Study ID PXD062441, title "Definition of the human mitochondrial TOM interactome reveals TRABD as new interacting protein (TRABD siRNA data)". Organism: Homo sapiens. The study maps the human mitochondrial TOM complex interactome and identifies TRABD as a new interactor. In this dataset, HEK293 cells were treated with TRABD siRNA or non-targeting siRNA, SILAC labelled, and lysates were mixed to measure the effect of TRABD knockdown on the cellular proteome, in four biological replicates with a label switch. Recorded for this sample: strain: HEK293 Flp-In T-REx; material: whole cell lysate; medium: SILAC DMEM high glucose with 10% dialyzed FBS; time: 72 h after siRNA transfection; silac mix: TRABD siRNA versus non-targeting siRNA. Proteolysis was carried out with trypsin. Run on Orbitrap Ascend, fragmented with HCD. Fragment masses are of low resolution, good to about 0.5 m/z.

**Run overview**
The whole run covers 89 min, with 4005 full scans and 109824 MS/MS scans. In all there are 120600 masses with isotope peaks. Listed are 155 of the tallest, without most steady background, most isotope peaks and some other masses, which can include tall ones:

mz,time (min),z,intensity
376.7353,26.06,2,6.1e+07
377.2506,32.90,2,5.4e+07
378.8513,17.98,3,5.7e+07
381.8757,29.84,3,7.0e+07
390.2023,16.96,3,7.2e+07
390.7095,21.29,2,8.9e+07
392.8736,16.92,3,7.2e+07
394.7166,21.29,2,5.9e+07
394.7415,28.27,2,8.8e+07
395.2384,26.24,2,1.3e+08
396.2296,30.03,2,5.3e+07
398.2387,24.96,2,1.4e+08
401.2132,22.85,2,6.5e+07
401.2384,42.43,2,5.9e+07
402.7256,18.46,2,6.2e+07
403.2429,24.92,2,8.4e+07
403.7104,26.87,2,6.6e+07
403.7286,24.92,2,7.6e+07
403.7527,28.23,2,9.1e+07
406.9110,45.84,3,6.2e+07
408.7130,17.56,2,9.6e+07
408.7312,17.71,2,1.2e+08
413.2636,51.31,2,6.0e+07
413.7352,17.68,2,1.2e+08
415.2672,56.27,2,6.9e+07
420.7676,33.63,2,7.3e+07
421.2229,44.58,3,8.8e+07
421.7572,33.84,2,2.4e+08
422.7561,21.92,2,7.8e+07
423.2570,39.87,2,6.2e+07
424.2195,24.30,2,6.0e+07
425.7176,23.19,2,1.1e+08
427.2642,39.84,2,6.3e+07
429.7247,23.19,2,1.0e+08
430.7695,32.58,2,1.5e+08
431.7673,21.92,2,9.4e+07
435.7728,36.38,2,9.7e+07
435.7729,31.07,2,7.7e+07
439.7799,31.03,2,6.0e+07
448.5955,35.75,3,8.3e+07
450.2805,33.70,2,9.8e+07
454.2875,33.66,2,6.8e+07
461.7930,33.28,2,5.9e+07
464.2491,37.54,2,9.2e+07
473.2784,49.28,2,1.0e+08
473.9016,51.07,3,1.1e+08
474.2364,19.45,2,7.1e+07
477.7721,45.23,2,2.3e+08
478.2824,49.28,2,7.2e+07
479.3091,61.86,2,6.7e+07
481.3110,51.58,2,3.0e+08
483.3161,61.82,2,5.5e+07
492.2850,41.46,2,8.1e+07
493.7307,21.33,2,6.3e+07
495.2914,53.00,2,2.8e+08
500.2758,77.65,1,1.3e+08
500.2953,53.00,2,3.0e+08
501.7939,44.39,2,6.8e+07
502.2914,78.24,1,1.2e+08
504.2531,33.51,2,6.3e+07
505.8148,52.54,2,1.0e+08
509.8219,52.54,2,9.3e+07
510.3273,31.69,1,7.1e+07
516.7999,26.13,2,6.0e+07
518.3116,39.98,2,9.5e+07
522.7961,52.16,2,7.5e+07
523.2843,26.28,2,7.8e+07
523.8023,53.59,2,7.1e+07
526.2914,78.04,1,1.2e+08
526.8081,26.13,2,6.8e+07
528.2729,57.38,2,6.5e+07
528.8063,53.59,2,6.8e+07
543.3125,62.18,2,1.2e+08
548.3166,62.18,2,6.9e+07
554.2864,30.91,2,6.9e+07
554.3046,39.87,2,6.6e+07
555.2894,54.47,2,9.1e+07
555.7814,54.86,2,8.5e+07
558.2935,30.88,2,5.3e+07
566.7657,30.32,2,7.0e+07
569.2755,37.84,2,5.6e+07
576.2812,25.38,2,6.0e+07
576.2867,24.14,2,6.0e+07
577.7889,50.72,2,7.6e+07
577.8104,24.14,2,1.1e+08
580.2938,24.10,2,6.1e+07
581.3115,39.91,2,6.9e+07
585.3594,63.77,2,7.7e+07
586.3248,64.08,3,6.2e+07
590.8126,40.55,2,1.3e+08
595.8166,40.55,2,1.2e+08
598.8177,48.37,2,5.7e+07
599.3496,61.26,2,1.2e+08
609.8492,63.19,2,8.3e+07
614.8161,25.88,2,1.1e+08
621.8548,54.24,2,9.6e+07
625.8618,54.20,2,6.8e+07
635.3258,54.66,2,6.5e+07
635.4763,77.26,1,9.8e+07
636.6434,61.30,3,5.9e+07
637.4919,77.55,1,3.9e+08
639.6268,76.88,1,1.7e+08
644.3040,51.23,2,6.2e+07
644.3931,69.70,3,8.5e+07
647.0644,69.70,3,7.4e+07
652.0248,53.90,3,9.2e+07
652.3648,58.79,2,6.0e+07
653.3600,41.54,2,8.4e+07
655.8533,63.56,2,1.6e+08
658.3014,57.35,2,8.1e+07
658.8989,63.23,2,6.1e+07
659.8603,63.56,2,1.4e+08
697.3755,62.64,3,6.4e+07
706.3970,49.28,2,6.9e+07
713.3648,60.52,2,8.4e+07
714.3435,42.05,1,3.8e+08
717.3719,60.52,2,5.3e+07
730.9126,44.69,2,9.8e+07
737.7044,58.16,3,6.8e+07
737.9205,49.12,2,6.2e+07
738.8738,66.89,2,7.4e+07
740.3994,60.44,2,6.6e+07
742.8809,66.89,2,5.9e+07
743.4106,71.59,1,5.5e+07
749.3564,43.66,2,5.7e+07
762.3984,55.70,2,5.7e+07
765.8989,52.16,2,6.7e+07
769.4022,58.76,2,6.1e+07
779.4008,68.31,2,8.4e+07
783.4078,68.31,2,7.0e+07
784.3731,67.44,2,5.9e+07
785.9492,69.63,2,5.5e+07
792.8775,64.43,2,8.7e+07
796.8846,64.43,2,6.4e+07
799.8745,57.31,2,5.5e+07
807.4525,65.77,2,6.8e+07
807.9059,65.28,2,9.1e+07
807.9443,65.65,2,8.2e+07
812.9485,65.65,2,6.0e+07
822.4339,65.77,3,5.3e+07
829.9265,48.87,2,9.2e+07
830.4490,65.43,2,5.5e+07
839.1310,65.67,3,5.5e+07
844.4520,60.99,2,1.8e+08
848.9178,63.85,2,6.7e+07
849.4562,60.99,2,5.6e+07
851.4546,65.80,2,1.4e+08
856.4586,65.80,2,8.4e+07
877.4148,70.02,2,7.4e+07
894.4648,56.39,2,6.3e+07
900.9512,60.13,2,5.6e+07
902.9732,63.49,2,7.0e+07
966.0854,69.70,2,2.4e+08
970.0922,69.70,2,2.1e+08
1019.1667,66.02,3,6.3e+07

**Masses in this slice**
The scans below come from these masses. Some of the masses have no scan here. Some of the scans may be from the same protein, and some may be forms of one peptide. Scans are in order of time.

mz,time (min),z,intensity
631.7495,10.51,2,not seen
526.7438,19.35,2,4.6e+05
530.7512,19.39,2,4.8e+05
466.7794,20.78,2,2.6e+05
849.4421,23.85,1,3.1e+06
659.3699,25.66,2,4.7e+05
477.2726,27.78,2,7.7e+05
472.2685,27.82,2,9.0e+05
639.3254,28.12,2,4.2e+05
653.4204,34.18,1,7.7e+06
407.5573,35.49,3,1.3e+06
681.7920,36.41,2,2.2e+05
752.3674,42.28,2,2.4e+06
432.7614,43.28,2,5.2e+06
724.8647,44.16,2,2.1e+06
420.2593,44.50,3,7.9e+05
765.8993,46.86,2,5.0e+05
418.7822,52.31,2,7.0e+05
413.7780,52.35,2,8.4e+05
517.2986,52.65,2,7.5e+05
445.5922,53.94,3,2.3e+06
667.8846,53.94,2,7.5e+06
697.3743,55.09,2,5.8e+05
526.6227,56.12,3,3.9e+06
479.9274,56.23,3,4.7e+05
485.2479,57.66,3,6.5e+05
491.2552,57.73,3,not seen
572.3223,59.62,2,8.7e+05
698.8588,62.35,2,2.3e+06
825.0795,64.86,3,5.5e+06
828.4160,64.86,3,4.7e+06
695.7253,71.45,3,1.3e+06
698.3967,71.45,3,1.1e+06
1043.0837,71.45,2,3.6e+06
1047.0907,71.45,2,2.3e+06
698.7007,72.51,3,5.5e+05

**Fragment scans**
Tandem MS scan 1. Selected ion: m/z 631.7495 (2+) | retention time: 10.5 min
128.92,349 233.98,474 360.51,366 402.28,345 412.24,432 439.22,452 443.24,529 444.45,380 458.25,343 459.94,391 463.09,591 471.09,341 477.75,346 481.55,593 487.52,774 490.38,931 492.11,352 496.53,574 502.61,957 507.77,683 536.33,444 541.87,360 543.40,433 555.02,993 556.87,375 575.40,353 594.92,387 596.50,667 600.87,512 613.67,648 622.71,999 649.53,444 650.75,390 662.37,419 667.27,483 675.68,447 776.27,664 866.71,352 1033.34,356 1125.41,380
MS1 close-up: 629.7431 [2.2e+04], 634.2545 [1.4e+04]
Matched peaks: 622.71 [p-H2O^2], 776.27 [y6], 662.37 [y5], 1033.34 [y9], 575.40 [y4]
Top hit: NDGAENSC[Carbamidomethyl]TER[Label:13C(6)15N(4)]
Certainty: 35%
Other possibilities: other - 65%
Source protein: General transcription factor 3C polypeptide 5 (GTF3C5, Q9Y5Q8), if the peptide is right

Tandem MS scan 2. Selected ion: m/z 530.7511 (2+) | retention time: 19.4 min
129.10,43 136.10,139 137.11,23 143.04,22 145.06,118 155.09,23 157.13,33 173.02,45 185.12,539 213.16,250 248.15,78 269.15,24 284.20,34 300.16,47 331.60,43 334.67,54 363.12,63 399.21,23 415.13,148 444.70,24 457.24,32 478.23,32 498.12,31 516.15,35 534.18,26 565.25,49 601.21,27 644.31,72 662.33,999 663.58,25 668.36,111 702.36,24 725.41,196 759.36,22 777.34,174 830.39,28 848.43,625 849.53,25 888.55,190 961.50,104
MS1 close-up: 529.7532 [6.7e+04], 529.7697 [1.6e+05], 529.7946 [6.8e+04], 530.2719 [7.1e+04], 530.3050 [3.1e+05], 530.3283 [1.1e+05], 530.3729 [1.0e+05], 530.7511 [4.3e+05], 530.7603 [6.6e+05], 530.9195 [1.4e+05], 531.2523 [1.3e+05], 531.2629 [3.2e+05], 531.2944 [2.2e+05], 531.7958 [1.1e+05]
Matched peaks: 725.41 [y7], 888.55 [y8], 136.10 [immonium Y], 145.06 [a2], 668.36 [y6], 644.31 [b7-NH3], 363.12 [y7^2], 334.67 [y6^2], 173.02 [b2], 457.24 [y4], 444.70 [y8^2], 269.15 [y2]
Top hit: TAYGPNGMNK[Label:13C(6)15N(2)]
Certainty: 99%
Source protein: T-complex protein 1 subunit theta (CCT8, P50990)

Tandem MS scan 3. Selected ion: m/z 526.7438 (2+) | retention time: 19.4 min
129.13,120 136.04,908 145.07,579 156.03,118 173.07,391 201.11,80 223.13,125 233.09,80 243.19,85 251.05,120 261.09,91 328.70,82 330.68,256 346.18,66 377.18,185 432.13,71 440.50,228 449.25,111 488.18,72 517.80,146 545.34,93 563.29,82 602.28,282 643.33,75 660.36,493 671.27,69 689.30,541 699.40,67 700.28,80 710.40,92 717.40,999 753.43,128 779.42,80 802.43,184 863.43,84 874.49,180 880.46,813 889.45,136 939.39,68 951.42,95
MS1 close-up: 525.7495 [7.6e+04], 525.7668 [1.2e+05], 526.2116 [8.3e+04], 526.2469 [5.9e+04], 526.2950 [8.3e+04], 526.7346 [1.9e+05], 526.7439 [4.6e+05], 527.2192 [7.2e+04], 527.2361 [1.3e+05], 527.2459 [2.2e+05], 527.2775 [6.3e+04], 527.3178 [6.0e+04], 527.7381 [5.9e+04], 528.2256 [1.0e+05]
Relative to scan 2, this peptide measures about 8.01 Da lighter. Shared peaks include scan 2's b2. Moved by the same mass, divided by the ion's charge: that scan's y2 to 261.09, y4 to 449.25, y6 to 660.36, y6^2 to 330.68, y7 to 717.40.
Matched peaks: 717.40 [y7], 136.04 [immonium Y], 880.46 [y8], 145.07 [a2], 660.36 [y6], 173.07 [b2], 330.68 [y6^2], 517.80 [p-H2O^2], 889.45 [b9-NH3], 129.13 [y1-H2O], 449.25 [y4], 951.42 [y9], 261.09 [y2], 243.19 [y2-H2O], 863.43 [y8-NH3], 563.29 [y5], 700.28 [y7-NH3], 432.13 [y4-NH3], 699.40 [y7-H2O]
Top hit: TAYGPNGMNK
Certainty: 99%
Source protein: T-complex protein 1 subunit theta (CCT8, P50990)

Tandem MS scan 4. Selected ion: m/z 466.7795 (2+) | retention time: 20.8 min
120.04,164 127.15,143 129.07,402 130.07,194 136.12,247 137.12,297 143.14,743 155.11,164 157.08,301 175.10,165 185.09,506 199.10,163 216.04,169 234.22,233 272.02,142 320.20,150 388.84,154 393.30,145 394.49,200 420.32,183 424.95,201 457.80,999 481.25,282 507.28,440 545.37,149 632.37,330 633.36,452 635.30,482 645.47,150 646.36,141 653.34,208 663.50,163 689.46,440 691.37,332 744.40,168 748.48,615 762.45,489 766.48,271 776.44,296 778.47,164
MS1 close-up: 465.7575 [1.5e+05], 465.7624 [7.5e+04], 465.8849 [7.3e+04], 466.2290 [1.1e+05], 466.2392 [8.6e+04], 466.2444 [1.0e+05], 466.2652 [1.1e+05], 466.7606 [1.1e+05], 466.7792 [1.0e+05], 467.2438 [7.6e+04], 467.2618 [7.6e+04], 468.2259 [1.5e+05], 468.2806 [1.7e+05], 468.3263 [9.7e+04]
Matched peaks: 457.80 [p-H2O^2], 748.48 [b7], 185.09 [y1], 691.37 [b6], 481.25 [b4], 766.48 [y7], 653.34 [y6]
Top hit: R[Label:13C(6)15N(4)]LNSPIGR[Label:13C(6)15N(4)]
Certainty: 99%
Source protein: DNA-directed RNA polymerase II subunit RPB2 (POLR2B, P30876)

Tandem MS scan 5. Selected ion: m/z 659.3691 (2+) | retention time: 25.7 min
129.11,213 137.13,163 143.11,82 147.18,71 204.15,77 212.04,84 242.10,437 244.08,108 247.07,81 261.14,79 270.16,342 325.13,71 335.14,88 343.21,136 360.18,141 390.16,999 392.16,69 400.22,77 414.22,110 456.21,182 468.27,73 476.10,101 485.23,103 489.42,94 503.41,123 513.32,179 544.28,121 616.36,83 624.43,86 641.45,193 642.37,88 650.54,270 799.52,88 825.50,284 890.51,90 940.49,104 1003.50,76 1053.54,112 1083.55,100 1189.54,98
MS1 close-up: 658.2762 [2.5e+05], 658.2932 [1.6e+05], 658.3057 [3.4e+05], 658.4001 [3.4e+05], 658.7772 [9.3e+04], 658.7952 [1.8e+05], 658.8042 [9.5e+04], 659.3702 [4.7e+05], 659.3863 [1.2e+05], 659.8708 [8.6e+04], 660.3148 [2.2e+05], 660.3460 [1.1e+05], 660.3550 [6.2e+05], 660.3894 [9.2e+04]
Matched peaks: 242.10 [y2], 825.50 [y9], 650.54 [p-H2O^2], 137.13 [y1-H2O], 360.18 [b3-H2O], 1053.54 [y11], 940.49 [y10], 476.10 [b4-NH3], 1189.54 [y12], 890.51 [a9], 247.07 [b2-H2O], 400.22 [y4]
Top hit: QK[Label:13C(6)15N(2)]LDPAASVTGSK[Label:13C(6)15N(2)]
Certainty: 98%
Source protein: Proliferation marker protein Ki-67 (MKI67, P46013)

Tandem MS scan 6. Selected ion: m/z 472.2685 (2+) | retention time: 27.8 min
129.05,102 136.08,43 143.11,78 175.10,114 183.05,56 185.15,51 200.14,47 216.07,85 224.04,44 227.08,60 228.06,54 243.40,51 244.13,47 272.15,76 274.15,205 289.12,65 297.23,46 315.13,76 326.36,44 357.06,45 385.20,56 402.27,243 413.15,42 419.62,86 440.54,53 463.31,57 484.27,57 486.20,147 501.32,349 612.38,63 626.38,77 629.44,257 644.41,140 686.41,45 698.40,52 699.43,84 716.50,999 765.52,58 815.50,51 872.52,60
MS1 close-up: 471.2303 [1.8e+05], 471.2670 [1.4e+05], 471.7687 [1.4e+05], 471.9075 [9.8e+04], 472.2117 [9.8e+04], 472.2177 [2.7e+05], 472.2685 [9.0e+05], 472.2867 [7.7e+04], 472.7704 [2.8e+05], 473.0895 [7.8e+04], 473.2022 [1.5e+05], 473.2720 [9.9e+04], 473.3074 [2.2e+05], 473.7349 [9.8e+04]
Matched peaks: 716.50 [y6], 501.32 [y4], 629.44 [y5], 402.27 [y3], 175.10 [y1], 129.05 [b2], 699.43 [y6-NH3], 272.15 [y2-NH3], 315.13 [b4], 289.12 [y2], 612.38 [y5-NH3], 872.52 [y8], 463.31 [p-H2O^2], 484.27 [y4-NH3], 385.20 [y3-NH3], 698.40 [y6-H2O], 815.50 [y7], 200.14 [a3], 297.23 [b4-H2O]
Top hit: AGVSQVLNR
Certainty: 99%
Source protein: DNA-directed RNA polymerase II subunit RPB2 (POLR2B, P30876)

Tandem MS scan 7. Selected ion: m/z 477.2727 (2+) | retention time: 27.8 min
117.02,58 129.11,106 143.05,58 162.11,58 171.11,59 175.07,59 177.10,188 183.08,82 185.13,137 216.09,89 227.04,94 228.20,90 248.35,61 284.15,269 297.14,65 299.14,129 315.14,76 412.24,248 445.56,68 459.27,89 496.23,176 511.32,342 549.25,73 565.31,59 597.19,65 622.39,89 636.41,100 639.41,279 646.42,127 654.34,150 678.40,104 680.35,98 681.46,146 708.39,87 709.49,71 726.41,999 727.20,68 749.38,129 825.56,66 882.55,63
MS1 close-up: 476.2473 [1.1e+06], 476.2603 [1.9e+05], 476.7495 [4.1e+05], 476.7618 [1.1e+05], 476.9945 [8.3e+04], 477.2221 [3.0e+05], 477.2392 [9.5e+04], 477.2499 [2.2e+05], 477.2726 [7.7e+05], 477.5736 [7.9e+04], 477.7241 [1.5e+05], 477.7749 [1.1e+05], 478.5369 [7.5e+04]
Relative to scan 6, this peptide measures about 10.01 Da heavier. Shared peaks include that scan's b2 and b4. Moved by the same mass: that scan's y1 to 185.13, y2 to 299.14, y3 to 412.24, y4 to 511.32, y5 to 639.41.
Matched peaks: 726.41 [y6], 511.32 [y4], 639.41 [y5], 412.24 [y3], 185.13 [y1], 299.14 [y2], 129.11 [b2], 622.39 [y5-NH3], 708.39 [y6-H2O], 315.14 [b4], 825.56 [y7], 297.14 [b4-H2O], 882.55 [y8]
Top hit: AGVSQVLNR[Label:13C(6)15N(4)]
Certainty: 99%
Source protein: DNA-directed RNA polymerase II subunit RPB2 (POLR2B, P30876)

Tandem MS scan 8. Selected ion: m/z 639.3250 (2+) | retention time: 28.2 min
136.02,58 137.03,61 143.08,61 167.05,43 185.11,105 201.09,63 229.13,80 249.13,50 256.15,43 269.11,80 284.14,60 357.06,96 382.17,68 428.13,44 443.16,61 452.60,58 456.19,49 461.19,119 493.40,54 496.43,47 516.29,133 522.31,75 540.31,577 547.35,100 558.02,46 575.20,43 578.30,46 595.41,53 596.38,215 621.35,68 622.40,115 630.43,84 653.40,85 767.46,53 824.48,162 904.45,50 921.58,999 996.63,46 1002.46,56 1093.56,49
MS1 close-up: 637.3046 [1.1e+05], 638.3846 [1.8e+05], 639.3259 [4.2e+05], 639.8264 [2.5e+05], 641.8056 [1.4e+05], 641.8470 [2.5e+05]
Matched peaks: 921.58 [y9], 540.31 [y5], 824.48 [y8], 516.29 [y10-H2O^2], 461.19 [y9^2], 185.11 [y1], 357.06 [b3], 653.40 [y6], 630.43 [p-H2O^2], 229.13 [b2], 522.31 [y5-H2O], 201.09 [a2], 443.16 [y4], 493.40 [b5-H2O], 767.46 [y7], 904.45 [y9-NH3], 1093.56 [b11], 167.05 [y1-H2O]
Top hit: LDQPGNLPGSNR[Label:13C(6)15N(4)]
Certainty: 99%
Source protein: Proliferation marker protein Ki-67 (MKI67, P46013)

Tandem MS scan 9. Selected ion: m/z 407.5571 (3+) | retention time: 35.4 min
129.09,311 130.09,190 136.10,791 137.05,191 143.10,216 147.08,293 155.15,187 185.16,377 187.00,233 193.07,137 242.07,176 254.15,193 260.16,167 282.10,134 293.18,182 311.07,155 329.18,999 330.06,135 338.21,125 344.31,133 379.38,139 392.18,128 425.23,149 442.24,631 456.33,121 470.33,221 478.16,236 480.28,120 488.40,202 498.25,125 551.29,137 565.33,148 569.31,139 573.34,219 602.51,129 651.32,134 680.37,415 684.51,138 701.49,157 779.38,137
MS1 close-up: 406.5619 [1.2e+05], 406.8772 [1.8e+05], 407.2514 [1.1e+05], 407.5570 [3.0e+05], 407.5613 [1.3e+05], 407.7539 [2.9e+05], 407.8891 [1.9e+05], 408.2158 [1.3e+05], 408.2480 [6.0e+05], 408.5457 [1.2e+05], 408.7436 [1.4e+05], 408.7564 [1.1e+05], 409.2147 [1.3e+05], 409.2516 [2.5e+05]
Matched peaks: 329.18 [y3], 442.24 [y4], 680.37 [b6], 185.16 [y1], 254.15 [y2-H2O], 425.23 [y4-NH3], 565.33 [b5], 779.38 [b7]
Top hit: K[Label:13C(6)15N(2)]LDAEDVIGSR[Label:13C(6)15N(4)]
Certainty: 99%
Source protein: Proliferation marker protein Ki-67 (MKI67, P46013)

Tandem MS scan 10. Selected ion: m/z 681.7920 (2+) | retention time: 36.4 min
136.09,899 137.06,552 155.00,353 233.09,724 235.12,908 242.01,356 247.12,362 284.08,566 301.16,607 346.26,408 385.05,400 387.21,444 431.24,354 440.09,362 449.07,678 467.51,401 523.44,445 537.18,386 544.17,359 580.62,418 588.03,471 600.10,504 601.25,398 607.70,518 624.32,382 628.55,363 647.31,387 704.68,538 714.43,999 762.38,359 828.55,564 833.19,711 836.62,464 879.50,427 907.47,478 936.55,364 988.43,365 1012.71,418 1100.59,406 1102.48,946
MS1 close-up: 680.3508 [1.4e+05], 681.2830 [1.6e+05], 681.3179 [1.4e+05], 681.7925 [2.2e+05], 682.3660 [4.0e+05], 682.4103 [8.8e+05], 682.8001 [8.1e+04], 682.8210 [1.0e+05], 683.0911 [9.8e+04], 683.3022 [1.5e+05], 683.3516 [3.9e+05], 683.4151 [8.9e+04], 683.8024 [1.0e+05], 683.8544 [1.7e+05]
Matched peaks: 714.43 [y6], 1102.48 [y9], 233.09 [a2], 828.55 [y7], 387.21 [y3], 988.43 [y8]
Top hit: IFNC[Carbamidomethyl]NPDDMAR[Label:13C(6)15N(4)]
Certainty: 99%
Source protein: DNA ligase 3 (LIG3, P49916)

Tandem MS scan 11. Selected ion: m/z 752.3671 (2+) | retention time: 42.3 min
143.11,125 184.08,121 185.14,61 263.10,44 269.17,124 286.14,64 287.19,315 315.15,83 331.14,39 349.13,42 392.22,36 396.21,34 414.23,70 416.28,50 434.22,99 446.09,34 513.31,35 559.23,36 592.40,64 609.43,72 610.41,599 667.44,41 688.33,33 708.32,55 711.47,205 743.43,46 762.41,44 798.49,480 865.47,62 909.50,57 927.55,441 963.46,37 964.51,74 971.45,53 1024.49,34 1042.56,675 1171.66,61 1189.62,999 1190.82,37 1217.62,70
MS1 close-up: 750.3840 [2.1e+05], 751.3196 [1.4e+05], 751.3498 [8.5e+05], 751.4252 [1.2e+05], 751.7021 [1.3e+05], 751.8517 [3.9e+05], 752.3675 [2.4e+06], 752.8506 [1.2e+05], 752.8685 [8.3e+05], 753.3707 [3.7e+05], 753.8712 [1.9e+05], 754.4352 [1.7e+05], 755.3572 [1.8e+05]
Matched peaks: 1189.62 [y10], 1042.56 [y9], 610.41 [y5], 798.49 [y7], 927.55 [y8], 287.19 [a4], 711.47 [y6], 269.17 [y2-NH3], 184.08 [b3-H2O], 434.22 [a5], 315.15 [b4], 414.23 [y3], 286.14 [y2], 592.40 [y5-H2O], 1171.66 [y10-H2O], 909.50 [y8-H2O], 743.43 [p-H2O^2], 963.46 [a10], 559.23 [b6-H2O], 513.31 [y4], 1024.49 [y9-H2O], 396.21 [y3-H2O], 688.33 [b7-H2O]
Top hit: GSGIFDESTPVQTR[Label:13C(6)15N(4)]
Certainty: 99%
Source protein: Jupiter microtubule associated homolog 2 (JPT2, Q9H910)

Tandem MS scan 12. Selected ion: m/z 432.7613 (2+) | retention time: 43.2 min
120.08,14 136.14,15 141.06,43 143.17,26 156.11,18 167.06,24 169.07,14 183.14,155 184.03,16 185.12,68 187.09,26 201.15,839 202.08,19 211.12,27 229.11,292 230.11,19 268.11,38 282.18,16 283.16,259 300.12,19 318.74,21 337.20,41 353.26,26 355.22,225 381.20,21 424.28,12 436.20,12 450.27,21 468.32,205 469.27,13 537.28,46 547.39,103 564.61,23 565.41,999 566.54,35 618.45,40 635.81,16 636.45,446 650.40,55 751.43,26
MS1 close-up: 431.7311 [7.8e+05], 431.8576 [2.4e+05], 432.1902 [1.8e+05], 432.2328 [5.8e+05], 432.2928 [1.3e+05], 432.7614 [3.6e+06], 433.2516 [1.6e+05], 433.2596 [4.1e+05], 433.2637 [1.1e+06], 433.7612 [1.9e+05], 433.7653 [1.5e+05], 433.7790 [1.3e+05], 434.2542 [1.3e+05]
Matched peaks: 565.41 [y5], 201.15 [a2], 636.45 [y6], 229.11 [b2], 283.16 [y5^2 or b3-NH3], 355.22 [y3], 468.32 [y4], 547.39 [y5-H2O], 185.12 [y1], 337.20 [y3-H2O], 618.45 [y6-H2O], 566.54 [y5 isotope], 211.12 [b2-H2O], 167.06 [y1-H2O], 318.74 [y6^2], 450.27 [y4-H2O], 282.18 [b3-H2O], 469.27 [y4 isotope]
Top hit: DLAPIGIR[Label:13C(6)15N(4)]
Certainty: 99%
Source protein: 3-hydroxyacyl-CoA dehydrogenase type-2 (HSD17B10, Q99714)

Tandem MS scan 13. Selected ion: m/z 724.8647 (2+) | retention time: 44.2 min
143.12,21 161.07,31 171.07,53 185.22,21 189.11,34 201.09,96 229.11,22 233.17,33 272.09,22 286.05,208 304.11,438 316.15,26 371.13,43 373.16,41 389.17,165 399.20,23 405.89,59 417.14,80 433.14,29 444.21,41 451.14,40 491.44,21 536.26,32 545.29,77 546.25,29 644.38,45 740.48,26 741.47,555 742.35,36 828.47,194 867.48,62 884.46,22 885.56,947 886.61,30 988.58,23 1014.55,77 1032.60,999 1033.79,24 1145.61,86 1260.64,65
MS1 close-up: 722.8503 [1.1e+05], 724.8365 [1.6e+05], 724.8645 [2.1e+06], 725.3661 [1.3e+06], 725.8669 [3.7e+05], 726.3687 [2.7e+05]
Matched peaks: 1032.60 [y10], 885.56 [y9], 741.47 [y7], 304.11 [b3], 286.05 [b3-H2O], 828.47 [y8], 389.17 [a4], 1145.61 [y11], 417.14 [b4], 545.29 [y5], 1014.55 [y10-H2O], 1260.64 [y12], 867.48 [y9-H2O], 171.07 [b2-H2O], 644.38 [y6], 371.13 [y7^2], 444.21 [y4], 373.16 [y3], 742.35 [y7 isotope], 189.11 [b2], 536.26 [a5], 161.07 [a2], 886.61 [y9 isotope], 1033.79 [y10 isotope], 399.20 [b4-H2O], 272.09 [y2], 185.22 [y1]
Top hit: TSDIFGSPVTATSR[Label:13C(6)15N(4)]
Certainty: 99%
Source protein: Jupiter microtubule associated homolog 2 (JPT2, Q9H910)

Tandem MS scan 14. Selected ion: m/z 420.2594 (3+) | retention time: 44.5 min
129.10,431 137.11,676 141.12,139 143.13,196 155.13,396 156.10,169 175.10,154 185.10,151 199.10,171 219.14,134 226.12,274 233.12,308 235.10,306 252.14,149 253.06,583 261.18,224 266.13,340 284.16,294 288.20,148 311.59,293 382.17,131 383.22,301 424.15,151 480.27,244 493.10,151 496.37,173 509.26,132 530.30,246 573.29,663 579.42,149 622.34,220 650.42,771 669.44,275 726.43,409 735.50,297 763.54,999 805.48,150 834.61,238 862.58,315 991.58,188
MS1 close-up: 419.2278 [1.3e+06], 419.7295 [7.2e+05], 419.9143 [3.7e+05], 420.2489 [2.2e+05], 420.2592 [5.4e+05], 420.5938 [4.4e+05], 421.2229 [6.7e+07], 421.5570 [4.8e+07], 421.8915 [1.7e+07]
Matched peaks: 763.54 [b6], 650.42 [b5], 137.11 [y1-H2O], 573.29 [y9^2], 155.13 [y1], 266.13 [y2-H2O], 383.22 [y3], 284.16 [y2], 496.37 [y4], 509.26 [a4], 382.17 [b6^2]
Top hit: IC[Carbamidomethyl]R[Label:13C(6)15N(4)]PLLIVEK[Label:13C(6)15N(2)]
Certainty: 99%
Source protein: DNA-directed RNA polymerase II subunit RPB2 (POLR2B, P30876)

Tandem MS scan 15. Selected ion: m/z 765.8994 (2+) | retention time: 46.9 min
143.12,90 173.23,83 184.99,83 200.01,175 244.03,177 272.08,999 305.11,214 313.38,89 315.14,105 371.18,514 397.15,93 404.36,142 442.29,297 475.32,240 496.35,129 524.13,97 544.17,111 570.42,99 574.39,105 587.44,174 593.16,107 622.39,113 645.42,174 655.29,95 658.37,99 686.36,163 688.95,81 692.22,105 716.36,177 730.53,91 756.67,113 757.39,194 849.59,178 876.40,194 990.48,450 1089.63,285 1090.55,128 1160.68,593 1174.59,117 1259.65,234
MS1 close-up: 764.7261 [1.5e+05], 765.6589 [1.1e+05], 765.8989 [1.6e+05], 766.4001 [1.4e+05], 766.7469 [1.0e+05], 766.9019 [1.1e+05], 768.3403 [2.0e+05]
Matched peaks: 272.08 [b2], 1160.68 [y12], 371.18 [b3], 990.48 [y10], 442.29 [b4], 1089.63 [y11], 475.32 [y5], 1259.65 [y13], 305.11 [y3], 876.40 [y9], 244.03 [a2], 716.36 [y8], 645.42 [y7], 404.36 [y4], 1090.55 [y11 isotope], 570.42 [y6-H2O], 655.29 [b6]
Top hit: [Carbamidomethyl]-VDVAVNC[Carbamidomethyl]AGIAVASK
Certainty: 65%
Other possibilities: other - 35%
Source protein: 3-hydroxyacyl-CoA dehydrogenase type-2 (HSD17B10, Q99714), if the peptide is right

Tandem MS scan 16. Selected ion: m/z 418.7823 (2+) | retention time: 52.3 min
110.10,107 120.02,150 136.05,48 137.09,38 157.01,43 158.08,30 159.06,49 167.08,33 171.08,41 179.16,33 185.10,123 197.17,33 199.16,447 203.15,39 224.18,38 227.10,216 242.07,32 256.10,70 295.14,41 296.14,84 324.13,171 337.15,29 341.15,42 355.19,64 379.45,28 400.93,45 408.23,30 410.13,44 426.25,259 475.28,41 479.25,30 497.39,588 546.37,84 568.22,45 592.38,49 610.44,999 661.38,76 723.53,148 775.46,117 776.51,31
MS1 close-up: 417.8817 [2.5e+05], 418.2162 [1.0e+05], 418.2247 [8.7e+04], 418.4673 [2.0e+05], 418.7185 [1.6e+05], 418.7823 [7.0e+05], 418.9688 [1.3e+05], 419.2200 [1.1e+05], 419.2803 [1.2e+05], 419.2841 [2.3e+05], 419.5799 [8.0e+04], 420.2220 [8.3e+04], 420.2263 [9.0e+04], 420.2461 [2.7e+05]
Matched peaks: 610.44 [y6], 497.39 [y5], 199.16 [a2], 426.25 [y4], 227.10 [b2], 723.53 [y7], 185.10 [y1], 355.19 [y3], 592.38 [y6-H2O], 224.18 [y2-H2O], 167.08 [y1-H2O], 242.07 [y2], 479.25 [y5-H2O], 408.23 [y4-H2O], 337.15 [y3-H2O]
Top hit: LLLAALGR[Label:13C(6)15N(4)]
Certainty: 99%
Source protein: DNA-directed RNA polymerase II subunit RPB2 (POLR2B, P30876)

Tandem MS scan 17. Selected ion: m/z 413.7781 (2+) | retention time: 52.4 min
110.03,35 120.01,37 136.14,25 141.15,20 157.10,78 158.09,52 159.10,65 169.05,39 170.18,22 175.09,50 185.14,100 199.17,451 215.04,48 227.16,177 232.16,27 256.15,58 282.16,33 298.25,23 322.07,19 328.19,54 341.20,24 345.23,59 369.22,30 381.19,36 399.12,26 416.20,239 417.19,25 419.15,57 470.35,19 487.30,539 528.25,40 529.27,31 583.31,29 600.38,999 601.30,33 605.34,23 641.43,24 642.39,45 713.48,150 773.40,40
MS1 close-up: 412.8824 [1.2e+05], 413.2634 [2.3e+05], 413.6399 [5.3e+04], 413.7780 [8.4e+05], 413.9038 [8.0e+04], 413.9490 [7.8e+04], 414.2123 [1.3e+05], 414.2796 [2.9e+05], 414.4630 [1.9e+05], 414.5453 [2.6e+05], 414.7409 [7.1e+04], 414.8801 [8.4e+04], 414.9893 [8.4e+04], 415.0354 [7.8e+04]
Relative to scan 16, the neutral mass is about 10.01 Da lighter. The peaks in common include scan 16's b2. Moved by the same mass: that scan's y1 to 175.09, y2 to 232.16, y3 to 345.23, y4 to 416.20, y5 to 487.30.
Matched peaks: 600.38 [y6], 487.30 [y5], 199.17 [a2], 416.20 [y4], 227.16 [b2], 713.48 [y7], 157.10 [y1-H2O], 345.23 [y3], 328.19 [y3-NH3], 175.09 [y1], 215.04 [y2-NH3], 601.30 [y6 isotope], 583.31 [y6-NH3], 232.16 [y2], 417.19 [y4 isotope], 470.35 [y5-NH3]
Top hit: LLLAALGR
Certainty: 99%
Source protein: DNA-directed RNA polymerase II subunit RPB2 (POLR2B, P30876)

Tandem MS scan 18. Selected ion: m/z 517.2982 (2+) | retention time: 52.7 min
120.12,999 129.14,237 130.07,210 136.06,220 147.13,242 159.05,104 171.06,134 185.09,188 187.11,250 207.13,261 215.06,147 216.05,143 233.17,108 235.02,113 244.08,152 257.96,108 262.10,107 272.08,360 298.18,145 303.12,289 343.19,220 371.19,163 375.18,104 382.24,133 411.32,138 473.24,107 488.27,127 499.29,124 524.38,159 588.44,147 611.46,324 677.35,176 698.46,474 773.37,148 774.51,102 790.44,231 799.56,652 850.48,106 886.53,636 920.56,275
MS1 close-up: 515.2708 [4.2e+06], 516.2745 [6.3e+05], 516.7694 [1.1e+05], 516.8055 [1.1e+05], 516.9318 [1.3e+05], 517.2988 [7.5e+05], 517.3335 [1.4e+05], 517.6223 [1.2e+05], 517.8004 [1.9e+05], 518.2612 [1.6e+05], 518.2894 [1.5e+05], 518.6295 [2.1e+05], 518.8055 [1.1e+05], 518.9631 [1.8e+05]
Matched peaks: 799.56 [y7], 886.53 [y8], 698.46 [y6], 611.46 [y5], 207.13 [a2], 185.09 [y1], 524.38 [y4], 298.18 [y2], 411.32 [y3], 235.02 [b2]
Top hit: FSTSSLLLR[Label:13C(6)15N(4)]
Certainty: 99%
Source protein: General transcription factor 3C polypeptide 5 (GTF3C5, Q9Y5Q8)

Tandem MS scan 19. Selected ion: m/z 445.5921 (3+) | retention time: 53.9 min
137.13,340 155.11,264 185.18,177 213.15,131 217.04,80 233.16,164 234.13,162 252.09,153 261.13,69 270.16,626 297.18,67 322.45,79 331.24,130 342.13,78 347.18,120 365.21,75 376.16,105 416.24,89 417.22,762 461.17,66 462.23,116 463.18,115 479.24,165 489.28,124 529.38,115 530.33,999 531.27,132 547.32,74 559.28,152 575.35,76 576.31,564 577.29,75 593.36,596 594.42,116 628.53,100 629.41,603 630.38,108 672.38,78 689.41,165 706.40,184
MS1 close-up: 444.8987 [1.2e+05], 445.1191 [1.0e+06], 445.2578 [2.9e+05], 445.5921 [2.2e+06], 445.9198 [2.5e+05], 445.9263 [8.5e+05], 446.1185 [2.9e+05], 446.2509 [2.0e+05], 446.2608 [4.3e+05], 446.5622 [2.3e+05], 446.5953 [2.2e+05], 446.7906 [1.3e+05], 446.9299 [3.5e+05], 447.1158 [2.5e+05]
Matched peaks: 530.33 [y4], 417.22 [y3], 270.16 [y2], 629.41 [y5], 593.36 [b5], 137.13 [y1-H2O], 155.11 [y1], 706.40 [b6], 689.41 [b6-NH3], 479.24 [b4], 252.09 [b2], 531.27 [y4 isotope], 347.18 [b3-H2O], 462.23 [b4-NH3], 594.42 [b5 isotope], 630.38 [y5 isotope], 575.35 [b5-H2O], 365.21 [b3], 297.18 [b5^2], 461.17 [b4-H2O]
Top hit: DK[Label:13C(6)15N(2)]LNNLVLFDK[Label:13C(6)15N(2)]
Certainty: 99%
Source protein: Small ribosomal subunit protein eS25 (RPS25, P62851)

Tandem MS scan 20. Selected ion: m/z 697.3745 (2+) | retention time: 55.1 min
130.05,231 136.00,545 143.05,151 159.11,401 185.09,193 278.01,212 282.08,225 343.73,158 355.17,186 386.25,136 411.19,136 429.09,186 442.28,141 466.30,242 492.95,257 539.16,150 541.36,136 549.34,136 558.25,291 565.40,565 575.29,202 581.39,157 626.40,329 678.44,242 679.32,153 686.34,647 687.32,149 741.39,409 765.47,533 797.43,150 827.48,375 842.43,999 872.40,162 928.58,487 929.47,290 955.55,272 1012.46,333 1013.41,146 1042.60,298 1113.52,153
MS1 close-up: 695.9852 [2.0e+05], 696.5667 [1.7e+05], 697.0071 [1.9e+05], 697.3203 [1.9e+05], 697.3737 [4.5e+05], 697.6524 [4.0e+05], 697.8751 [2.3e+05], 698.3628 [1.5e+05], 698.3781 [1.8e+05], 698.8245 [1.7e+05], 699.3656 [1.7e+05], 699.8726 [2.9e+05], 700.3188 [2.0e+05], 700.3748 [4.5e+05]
Matched peaks: 565.40 [y5], 136.00 [immonium Y], 765.47 [y7], 928.58 [y8], 1042.60 [y9], 929.47 [y8 isotope], 466.30 [b4], 678.44 [y6], 355.17 [y3]
Top hit: STYNYSLPITVK[Label:13C(6)15N(2)]
Certainty: 99%
Source protein: General transcription factor 3C polypeptide 5 (GTF3C5, Q9Y5Q8)

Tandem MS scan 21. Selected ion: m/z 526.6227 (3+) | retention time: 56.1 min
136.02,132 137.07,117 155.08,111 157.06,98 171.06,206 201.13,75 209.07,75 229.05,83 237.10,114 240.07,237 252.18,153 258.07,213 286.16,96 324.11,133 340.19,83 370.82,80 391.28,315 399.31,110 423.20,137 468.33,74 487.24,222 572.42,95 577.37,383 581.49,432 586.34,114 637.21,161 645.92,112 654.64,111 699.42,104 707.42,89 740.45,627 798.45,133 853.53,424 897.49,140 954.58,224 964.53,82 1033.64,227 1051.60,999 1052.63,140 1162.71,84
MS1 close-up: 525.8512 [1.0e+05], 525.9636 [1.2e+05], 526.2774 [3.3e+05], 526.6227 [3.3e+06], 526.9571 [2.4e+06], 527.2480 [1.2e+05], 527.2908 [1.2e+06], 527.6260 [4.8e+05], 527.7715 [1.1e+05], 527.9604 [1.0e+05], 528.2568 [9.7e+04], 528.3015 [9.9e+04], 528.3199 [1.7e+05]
Matched peaks: 581.49 [y9^2], 258.07 [a3], 645.92 [y10^2], 157.06 [y1-H2O], 286.16 [b3], 572.42 [y4], 468.33 [b12^3]
Top hit: ADVEEEFLALRKR isolated at M+2
Certainty: 40%
Other possibilities: other - 60%
Source protein: Proliferation marker protein Ki-67 (MKI67, P46013), if the peptide is right

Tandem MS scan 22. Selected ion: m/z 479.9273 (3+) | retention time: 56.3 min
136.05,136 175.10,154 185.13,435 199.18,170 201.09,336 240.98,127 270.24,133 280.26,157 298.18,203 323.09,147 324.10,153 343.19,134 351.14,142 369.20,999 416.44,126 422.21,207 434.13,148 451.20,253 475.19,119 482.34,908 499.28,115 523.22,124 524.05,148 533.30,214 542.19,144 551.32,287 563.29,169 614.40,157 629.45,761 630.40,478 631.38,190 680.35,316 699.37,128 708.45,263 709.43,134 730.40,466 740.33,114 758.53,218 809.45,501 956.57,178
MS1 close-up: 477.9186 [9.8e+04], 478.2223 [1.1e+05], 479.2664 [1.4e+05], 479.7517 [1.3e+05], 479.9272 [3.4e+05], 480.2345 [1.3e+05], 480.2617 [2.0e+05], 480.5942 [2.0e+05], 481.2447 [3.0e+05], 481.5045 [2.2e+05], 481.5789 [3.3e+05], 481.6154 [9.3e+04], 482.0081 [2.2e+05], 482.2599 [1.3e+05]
Matched peaks: 369.20 [y3], 482.34 [y4], 629.45 [y5], 809.45 [b7], 185.13 [y1], 680.35 [b6], 551.32 [b5], 758.53 [y6], 533.30 [b5-H2O], 422.21 [b4], 298.18 [y2], 956.57 [b8], 280.26 [y2-H2O], 323.09 [b3]
Top hit: K[Label:13C(6)15N(2)]ADVEEEFLALR[Label:13C(6)15N(4)]
Certainty: 99%
Source protein: Proliferation marker protein Ki-67 (MKI67, P46013)

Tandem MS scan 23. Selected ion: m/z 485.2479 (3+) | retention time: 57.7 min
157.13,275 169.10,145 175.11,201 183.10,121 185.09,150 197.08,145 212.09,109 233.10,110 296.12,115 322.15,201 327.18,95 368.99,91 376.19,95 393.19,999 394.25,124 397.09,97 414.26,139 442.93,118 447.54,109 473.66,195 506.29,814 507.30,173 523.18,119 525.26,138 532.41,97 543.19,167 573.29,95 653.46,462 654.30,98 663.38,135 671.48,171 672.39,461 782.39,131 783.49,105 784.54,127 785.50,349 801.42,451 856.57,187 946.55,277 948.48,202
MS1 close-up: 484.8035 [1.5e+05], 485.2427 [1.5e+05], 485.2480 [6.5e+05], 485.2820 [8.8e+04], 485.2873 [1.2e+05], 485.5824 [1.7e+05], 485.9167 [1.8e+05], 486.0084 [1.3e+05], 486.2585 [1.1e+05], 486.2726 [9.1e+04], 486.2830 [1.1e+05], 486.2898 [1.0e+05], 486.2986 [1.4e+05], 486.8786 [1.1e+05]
Matched peaks: 393.19 [y3], 506.29 [y4], 653.46 [y5], 672.39 [b6], 801.42 [b7], 157.13 [y1-H2O], 948.48 [b8], 175.11 [y1], 322.15 [y2], 507.30 [y4 isotope], 543.19 [b5], 197.08 [y3^2], 414.26 [b4], 525.26 [b5-H2O], 663.38 [y11^2], 782.39 [y6], 394.25 [y3 isotope], 183.10 [b2-NH3], 654.30 [y5 isotope], 327.18 [y5^2], 376.19 [y3-NH3]
Top hit: KADVEEEFLAFR
Certainty: 99%
Source protein: Proliferation marker protein Ki-67 (MKI67, P46013)

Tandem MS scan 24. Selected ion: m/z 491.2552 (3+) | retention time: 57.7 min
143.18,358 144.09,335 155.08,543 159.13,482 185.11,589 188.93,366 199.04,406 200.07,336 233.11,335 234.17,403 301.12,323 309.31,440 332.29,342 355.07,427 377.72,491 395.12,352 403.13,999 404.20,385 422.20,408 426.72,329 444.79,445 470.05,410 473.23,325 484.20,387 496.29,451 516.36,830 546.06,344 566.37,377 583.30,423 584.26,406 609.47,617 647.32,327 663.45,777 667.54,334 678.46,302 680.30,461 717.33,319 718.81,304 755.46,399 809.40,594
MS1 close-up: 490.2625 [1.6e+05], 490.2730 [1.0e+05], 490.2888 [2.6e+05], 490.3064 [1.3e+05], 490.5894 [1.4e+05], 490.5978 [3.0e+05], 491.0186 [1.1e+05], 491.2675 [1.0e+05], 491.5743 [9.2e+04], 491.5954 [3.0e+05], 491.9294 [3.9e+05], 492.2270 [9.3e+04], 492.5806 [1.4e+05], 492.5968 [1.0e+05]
Matched peaks: 403.13 [y3], 516.36 [y4], 663.45 [y5], 809.40 [b7], 185.11 [y1], 680.30 [b6], 422.20 [b4], 404.20 [y3 isotope], 332.29 [y2 or y5^2]
Top hit: K[Label:13C(6)15N(2)]ADVEEEFLAFR[Label:13C(6)15N(4)]
Certainty: 99%
Source protein: Proliferation marker protein Ki-67 (MKI67, P46013)

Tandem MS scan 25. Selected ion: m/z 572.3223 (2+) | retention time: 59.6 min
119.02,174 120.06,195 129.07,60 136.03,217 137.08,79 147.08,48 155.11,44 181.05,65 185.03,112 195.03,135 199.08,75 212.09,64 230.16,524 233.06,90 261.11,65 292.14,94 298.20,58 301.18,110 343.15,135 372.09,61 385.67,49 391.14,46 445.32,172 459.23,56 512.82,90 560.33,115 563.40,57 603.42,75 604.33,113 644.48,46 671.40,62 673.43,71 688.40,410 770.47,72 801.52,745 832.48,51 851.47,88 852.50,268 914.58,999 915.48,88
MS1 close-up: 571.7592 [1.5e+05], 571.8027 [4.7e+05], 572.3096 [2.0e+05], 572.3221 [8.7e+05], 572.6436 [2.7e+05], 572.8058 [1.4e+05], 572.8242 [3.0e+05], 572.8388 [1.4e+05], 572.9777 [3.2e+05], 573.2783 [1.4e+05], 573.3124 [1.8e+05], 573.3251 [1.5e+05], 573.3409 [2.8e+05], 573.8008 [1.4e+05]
Matched peaks: 914.58 [y7], 801.52 [y6], 230.16 [b2], 688.40 [y5], 120.06 [immonium F], 445.32 [y3], 343.15 [b3], 560.33 [y4], 185.03 [y1], 512.82 [y8-H2O^2], 915.48 [y7 isotope], 212.09 [b2-H2O], 298.20 [y2], 563.40 [p-H2O^2]
Top hit: TQIIQDFLR[Label:13C(6)15N(4)]
Certainty: 99%
Source protein: DNA ligase 3 (LIG3, P49916)

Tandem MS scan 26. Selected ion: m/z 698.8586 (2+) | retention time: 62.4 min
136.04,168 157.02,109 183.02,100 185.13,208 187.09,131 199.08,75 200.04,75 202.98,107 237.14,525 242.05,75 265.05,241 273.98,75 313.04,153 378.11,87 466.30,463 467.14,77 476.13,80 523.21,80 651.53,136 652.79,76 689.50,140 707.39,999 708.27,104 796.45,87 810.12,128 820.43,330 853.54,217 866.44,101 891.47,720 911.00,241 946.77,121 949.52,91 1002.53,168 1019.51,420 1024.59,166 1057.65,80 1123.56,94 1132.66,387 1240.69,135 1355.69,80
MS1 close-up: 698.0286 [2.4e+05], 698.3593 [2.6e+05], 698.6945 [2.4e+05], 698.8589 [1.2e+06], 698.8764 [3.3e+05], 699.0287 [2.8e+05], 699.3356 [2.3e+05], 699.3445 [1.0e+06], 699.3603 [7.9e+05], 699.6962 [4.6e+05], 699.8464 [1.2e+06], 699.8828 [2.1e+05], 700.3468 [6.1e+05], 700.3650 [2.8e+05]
Matched peaks: 707.39 [y5], 891.47 [y7], 237.14 [a2], 1019.51 [y8], 1132.66 [y9], 820.43 [y6], 265.05 [b2], 185.13 [y1], 1002.53 [y8-NH3], 136.04 [immonium Y], 708.27 [y5 isotope], 378.11 [b3]
Top hit: TYLQALPYFDR[Label:13C(6)15N(4)]
Certainty: 99%
Source protein: NADH dehydrogenase [ubiquinone] iron-sulfur protein 2, mitochondrial (NDUFS2, O75306)

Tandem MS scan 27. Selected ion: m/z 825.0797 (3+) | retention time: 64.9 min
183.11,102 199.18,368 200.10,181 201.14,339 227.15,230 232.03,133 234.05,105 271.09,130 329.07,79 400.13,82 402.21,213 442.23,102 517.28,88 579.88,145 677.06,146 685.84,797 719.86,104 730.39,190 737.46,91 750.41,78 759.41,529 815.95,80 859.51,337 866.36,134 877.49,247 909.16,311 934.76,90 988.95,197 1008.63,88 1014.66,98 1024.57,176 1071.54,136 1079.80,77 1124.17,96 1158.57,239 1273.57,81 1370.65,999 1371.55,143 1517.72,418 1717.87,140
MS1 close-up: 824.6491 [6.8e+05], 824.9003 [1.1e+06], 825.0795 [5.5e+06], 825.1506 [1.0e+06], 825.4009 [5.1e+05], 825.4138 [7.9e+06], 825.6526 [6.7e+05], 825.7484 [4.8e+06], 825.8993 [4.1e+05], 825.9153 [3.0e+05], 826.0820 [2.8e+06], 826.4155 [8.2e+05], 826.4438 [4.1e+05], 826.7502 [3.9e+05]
Matched peaks: 1370.65 [y12], 685.84 [y12^2], 759.41 [y13^2], 1517.72 [y13], 199.18 [a2], 859.51 [y15^2], 909.16 [y16^2], 877.49 [y7], 1158.57 [y10], 227.15 [b2], 402.21 [y3], 988.95 [y17^2], 730.39 [y6], 1024.57 [y18^2], 677.06 [y12-H2O^2], 579.88 [y10^2], 1371.55 [y12 isotope], 1717.87 [y15], 1071.54 [y9], 271.09 [y2-NH3], 1014.66 [y8], 1124.17 [y20^2], 517.28 [y4], 1273.57 [y11], 815.95 [y14^2], 329.07 [b6^2], 750.41 [y13-H2O^2], 1079.80 [y19-H2O^2]
Top hit: LIAQAC[Carbamidomethyl]VSIFPDSGHFNVDNIR
Certainty: 99%
Source protein: T-complex protein 1 subunit theta (CCT8, P50990)

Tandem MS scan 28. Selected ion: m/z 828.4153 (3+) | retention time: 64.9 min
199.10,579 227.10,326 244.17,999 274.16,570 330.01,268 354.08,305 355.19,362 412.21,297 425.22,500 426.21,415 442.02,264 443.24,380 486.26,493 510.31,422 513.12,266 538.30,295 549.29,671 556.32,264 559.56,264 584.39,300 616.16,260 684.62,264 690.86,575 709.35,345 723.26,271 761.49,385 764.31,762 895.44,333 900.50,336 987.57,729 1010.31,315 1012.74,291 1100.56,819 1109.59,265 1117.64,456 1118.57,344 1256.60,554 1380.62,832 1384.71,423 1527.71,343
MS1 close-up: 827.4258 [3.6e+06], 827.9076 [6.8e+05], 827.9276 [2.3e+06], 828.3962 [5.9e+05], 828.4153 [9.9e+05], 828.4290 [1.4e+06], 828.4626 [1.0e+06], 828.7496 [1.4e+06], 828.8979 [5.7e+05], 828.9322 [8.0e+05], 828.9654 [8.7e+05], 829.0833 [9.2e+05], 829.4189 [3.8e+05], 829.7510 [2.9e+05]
Compared with scan 27, this peptide measures about 10.01 Da heavier. The peaks in common include scan 27's b2. Moved by the same mass, divided by the ion's charge: that scan's y3 to 412.21, y12 to 1380.62, y12^2 to 690.86, y13 to 1527.71, y13^2 to 764.31.
Matched peaks: 1380.62 [y12], 764.31 [y13^2], 199.10 [a2], 690.86 [y12^2], 510.31 [y13^3 or y4-NH3], 1527.71 [y13], 227.10 [b2], 412.21 [y3], 723.26 [y6-NH3], 513.12 [y8^2]
Top hit: LIAQAC[Carbamidomethyl]VSIFPDSGHFNVDNIR[Label:13C(6)15N(4)]
Certainty: 90%
Source protein: T-complex protein 1 subunit theta (CCT8, P50990)

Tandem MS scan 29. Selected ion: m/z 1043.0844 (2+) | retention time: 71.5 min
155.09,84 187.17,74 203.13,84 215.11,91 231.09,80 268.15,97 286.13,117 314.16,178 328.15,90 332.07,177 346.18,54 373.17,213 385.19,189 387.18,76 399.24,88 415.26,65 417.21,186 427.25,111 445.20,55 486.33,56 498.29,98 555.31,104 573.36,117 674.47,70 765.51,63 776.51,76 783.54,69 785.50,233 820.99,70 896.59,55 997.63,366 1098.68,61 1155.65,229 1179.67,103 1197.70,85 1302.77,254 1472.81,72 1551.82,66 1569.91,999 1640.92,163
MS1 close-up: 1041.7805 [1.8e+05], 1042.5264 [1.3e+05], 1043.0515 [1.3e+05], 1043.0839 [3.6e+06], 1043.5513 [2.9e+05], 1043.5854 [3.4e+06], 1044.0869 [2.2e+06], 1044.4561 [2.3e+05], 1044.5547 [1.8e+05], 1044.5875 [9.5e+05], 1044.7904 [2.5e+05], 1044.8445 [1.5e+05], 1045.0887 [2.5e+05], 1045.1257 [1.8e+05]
Matched peaks: 1569.91 [y15], 997.63 [y9], 1302.77 [y12], 785.50 [y15^2], 1155.65 [y11], 373.17 [y3], 417.21 [a4], 314.16 [b3-H2O], 332.07 [b3], 1640.92 [y16], 573.36 [y5], 427.25 [b4-H2O], 555.31 [y5-H2O], 498.29 [b5-H2O], 203.13 [a2], 231.09 [b2], 776.51 [y15-H2O^2], 1472.81 [y14], 820.99 [y16^2], 674.47 [y6], 783.54 [b8], 1551.82 [y15-H2O], 765.51 [b8-H2O], 1098.68 [y10], 486.33 [y4], 445.20 [b4]
Top hit: VMTIAPGLFGTPLLTSLPEK
Certainty: 99%
Source protein: 3-hydroxyacyl-CoA dehydrogenase type-2 (HSD17B10, Q99714)

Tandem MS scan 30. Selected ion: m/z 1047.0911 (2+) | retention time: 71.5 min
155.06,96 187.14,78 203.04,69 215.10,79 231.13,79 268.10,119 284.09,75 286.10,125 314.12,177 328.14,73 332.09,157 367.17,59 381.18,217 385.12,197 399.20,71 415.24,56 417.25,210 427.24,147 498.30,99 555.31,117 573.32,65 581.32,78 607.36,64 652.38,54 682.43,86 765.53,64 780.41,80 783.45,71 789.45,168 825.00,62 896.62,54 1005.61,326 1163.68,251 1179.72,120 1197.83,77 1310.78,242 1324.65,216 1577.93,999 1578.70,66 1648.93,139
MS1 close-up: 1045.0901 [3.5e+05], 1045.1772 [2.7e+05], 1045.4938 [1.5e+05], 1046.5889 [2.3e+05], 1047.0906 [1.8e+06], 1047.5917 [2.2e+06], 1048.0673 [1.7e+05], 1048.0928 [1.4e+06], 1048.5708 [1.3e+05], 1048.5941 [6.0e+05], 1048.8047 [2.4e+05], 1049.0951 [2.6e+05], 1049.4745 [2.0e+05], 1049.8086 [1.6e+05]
Against scan 29, the neutral mass is about 8.01 Da heavier. Recurring here: scan 29's b2, b3 and b8. Shifted by that mass: scan 29's y3 to 381.18, y5 to 581.32, y6 to 682.43, y9 to 1005.61, y11 to 1163.68.
Matched peaks: 1577.93 [y15], 1005.61 [y9], 1163.68 [y11], 1310.78 [y12], 381.18 [y3], 417.25 [a4], 314.12 [b3-H2O], 789.45 [y15^2], 332.09 [b3], 427.24 [b4-H2O], 1648.93 [y16], 498.30 [b5-H2O], 155.06 [y1], 682.43 [y6], 780.41 [y15-H2O^2], 231.13 [b2], 581.32 [y5], 284.09 [y2], 783.45 [b8], 203.04 [a2], 573.32 [y11-H2O^2], 765.53 [b8-H2O], 825.00 [y16^2], 652.38 [b7-H2O]
Top hit: VMTIAPGLFGTPLLTSLPEK[Label:13C(6)15N(2)]
Certainty: 99%
Source protein: 3-hydroxyacyl-CoA dehydrogenase type-2 (HSD17B10, Q99714)

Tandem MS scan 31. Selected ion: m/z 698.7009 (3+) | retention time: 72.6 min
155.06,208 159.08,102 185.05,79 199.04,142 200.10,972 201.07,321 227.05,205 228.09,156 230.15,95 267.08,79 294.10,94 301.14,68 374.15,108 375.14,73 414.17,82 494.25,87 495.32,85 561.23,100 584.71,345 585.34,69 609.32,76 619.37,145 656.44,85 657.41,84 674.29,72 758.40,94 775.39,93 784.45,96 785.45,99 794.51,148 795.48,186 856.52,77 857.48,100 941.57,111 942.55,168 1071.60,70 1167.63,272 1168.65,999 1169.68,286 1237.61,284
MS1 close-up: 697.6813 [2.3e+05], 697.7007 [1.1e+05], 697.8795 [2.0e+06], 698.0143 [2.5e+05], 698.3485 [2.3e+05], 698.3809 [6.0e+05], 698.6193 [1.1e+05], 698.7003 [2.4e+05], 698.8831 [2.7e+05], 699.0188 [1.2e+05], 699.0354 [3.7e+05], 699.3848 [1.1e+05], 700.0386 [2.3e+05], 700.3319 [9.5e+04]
Matched peaks: 1237.61 [y11], 155.06 [y1], 795.48 [y7], 619.37 [y11^2], 159.08 [immonium W], 857.48 [b8], 230.15 [a3], 775.39 [y14^2], 609.32 [y5]
Top hit: ISGWTQALPDMVVSHLFGK[Label:13C(6)15N(2)]
Certainty: 90%
Source protein: Protein NDRG1 (NDRG1, Q92597)

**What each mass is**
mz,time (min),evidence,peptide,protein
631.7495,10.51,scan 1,NDGAENSC[Carbamidomethyl]TER[Label:13C(6)15N(4)] (only a guess),"GTF3C5, if the peptide is right"
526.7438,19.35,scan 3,TAYGPNGMNK,CCT8
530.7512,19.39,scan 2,TAYGPNGMNK[Label:13C(6)15N(2)],CCT8
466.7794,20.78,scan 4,R[Label:13C(6)15N(4)]LNSPIGR[Label:13C(6)15N(4)],POLR2B
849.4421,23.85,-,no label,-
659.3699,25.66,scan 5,QK[Label:13C(6)15N(2)]LDPAASVTGSK[Label:13C(6)15N(2)],MKI67
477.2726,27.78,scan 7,AGVSQVLNR[Label:13C(6)15N(4)],POLR2B
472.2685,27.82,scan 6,AGVSQVLNR,POLR2B
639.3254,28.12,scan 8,LDQPGNLPGSNR[Label:13C(6)15N(4)],MKI67
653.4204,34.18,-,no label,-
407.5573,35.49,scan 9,K[Label:13C(6)15N(2)]LDAEDVIGSR[Label:13C(6)15N(4)],MKI67
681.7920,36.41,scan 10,IFNC[Carbamidomethyl]NPDDMAR[Label:13C(6)15N(4)],LIG3
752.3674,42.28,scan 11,GSGIFDESTPVQTR[Label:13C(6)15N(4)],JPT2
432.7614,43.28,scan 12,DLAPIGIR[Label:13C(6)15N(4)],HSD17B10
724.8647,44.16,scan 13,TSDIFGSPVTATSR[Label:13C(6)15N(4)],JPT2
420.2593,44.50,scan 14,IC[Carbamidomethyl]R[Label:13C(6)15N(4)]PLLIVEK[Label:13C(6)15N(2)],POLR2B
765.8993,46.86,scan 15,[Carbamidomethyl]-VDVAVNC[Carbamidomethyl]AGIAVASK (uncertain),"HSD17B10, if the peptide is right"
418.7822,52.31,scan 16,LLLAALGR[Label:13C(6)15N(4)],POLR2B
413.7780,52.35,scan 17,LLLAALGR,POLR2B
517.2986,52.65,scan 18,FSTSSLLLR[Label:13C(6)15N(4)],GTF3C5
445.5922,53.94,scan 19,DK[Label:13C(6)15N(2)]LNNLVLFDK[Label:13C(6)15N(2)],RPS25
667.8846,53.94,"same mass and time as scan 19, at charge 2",DK[Label:13C(6)15N(2)]LNNLVLFDK[Label:13C(6)15N(2)],RPS25
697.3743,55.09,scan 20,STYNYSLPITVK[Label:13C(6)15N(2)],GTF3C5
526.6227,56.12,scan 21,ADVEEEFLALRKR isolated at M+2 (only a guess),"MKI67, if the peptide is right"
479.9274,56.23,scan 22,K[Label:13C(6)15N(2)]ADVEEEFLALR[Label:13C(6)15N(4)],MKI67
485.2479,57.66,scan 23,KADVEEEFLAFR,MKI67
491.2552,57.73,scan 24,K[Label:13C(6)15N(2)]ADVEEEFLAFR[Label:13C(6)15N(4)],MKI67
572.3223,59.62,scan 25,TQIIQDFLR[Label:13C(6)15N(4)],LIG3
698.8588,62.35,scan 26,TYLQALPYFDR[Label:13C(6)15N(4)],NDUFS2
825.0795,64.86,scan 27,LIAQAC[Carbamidomethyl]VSIFPDSGHFNVDNIR,CCT8
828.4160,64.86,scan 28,LIAQAC[Carbamidomethyl]VSIFPDSGHFNVDNIR[Label:13C(6)15N(4)],CCT8
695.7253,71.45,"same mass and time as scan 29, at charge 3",VMTIAPGLFGTPLLTSLPEK,HSD17B10
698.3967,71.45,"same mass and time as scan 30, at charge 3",VMTIAPGLFGTPLLTSLPEK[Label:13C(6)15N(2)],HSD17B10
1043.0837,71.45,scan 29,VMTIAPGLFGTPLLTSLPEK,HSD17B10
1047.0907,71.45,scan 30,VMTIAPGLFGTPLLTSLPEK[Label:13C(6)15N(2)],HSD17B10
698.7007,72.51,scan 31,ISGWTQALPDMVVSHLFGK[Label:13C(6)15N(2)],NDRG1

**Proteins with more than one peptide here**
- Scans 2, 3, 27 and 28: 2 peptides of T-complex protein 1 subunit theta (CCT8, P50990). These scans cover residues 45-54 and 182-203 of its 548 residues.
- Scans 4, 6, 7, 14, 16 and 17: 4 peptides of DNA-directed RNA polymerase II subunit RPB2 (POLR2B, P30876). These scans cover residues 372-379, 464-472, 484-491 and 621-630 of its 1174 residues.
- Scans 5, 8, 9, 22, 23 and 24: 5 peptides of Proliferation marker protein Ki-67 (MKI67, P46013). These scans cover residues 1153-1164, 1440-1452, 1806-1817, 1883-1894 and 2892-2902 of its 3256 residues. Scan 21 may belong here too.
- Scans 10 and 25: 2 peptides of DNA ligase 3 (LIG3, P49916). These scans cover residues 283-291 and 333-343 of its 1009 residues.
- Scans 11 and 13: 2 peptides of Jupiter microtubule associated homolog 2 (JPT2, Q9H910). These scans cover residues 68-81 and 91-104 of its 190 residues.
- Scans 12, 29 and 30: 2 peptides of 3-hydroxyacyl-CoA dehydrogenase type-2 (HSD17B10, Q99714). These scans cover residues 185-212 of its 261 residues. Scan 15 may belong here too.
- Scans 18 and 20: 2 peptides of General transcription factor 3C polypeptide 5 (GTF3C5, Q9Y5Q8). These scans cover residues 79-87 and 343-354 of its 519 residues. Scan 1 may belong here too.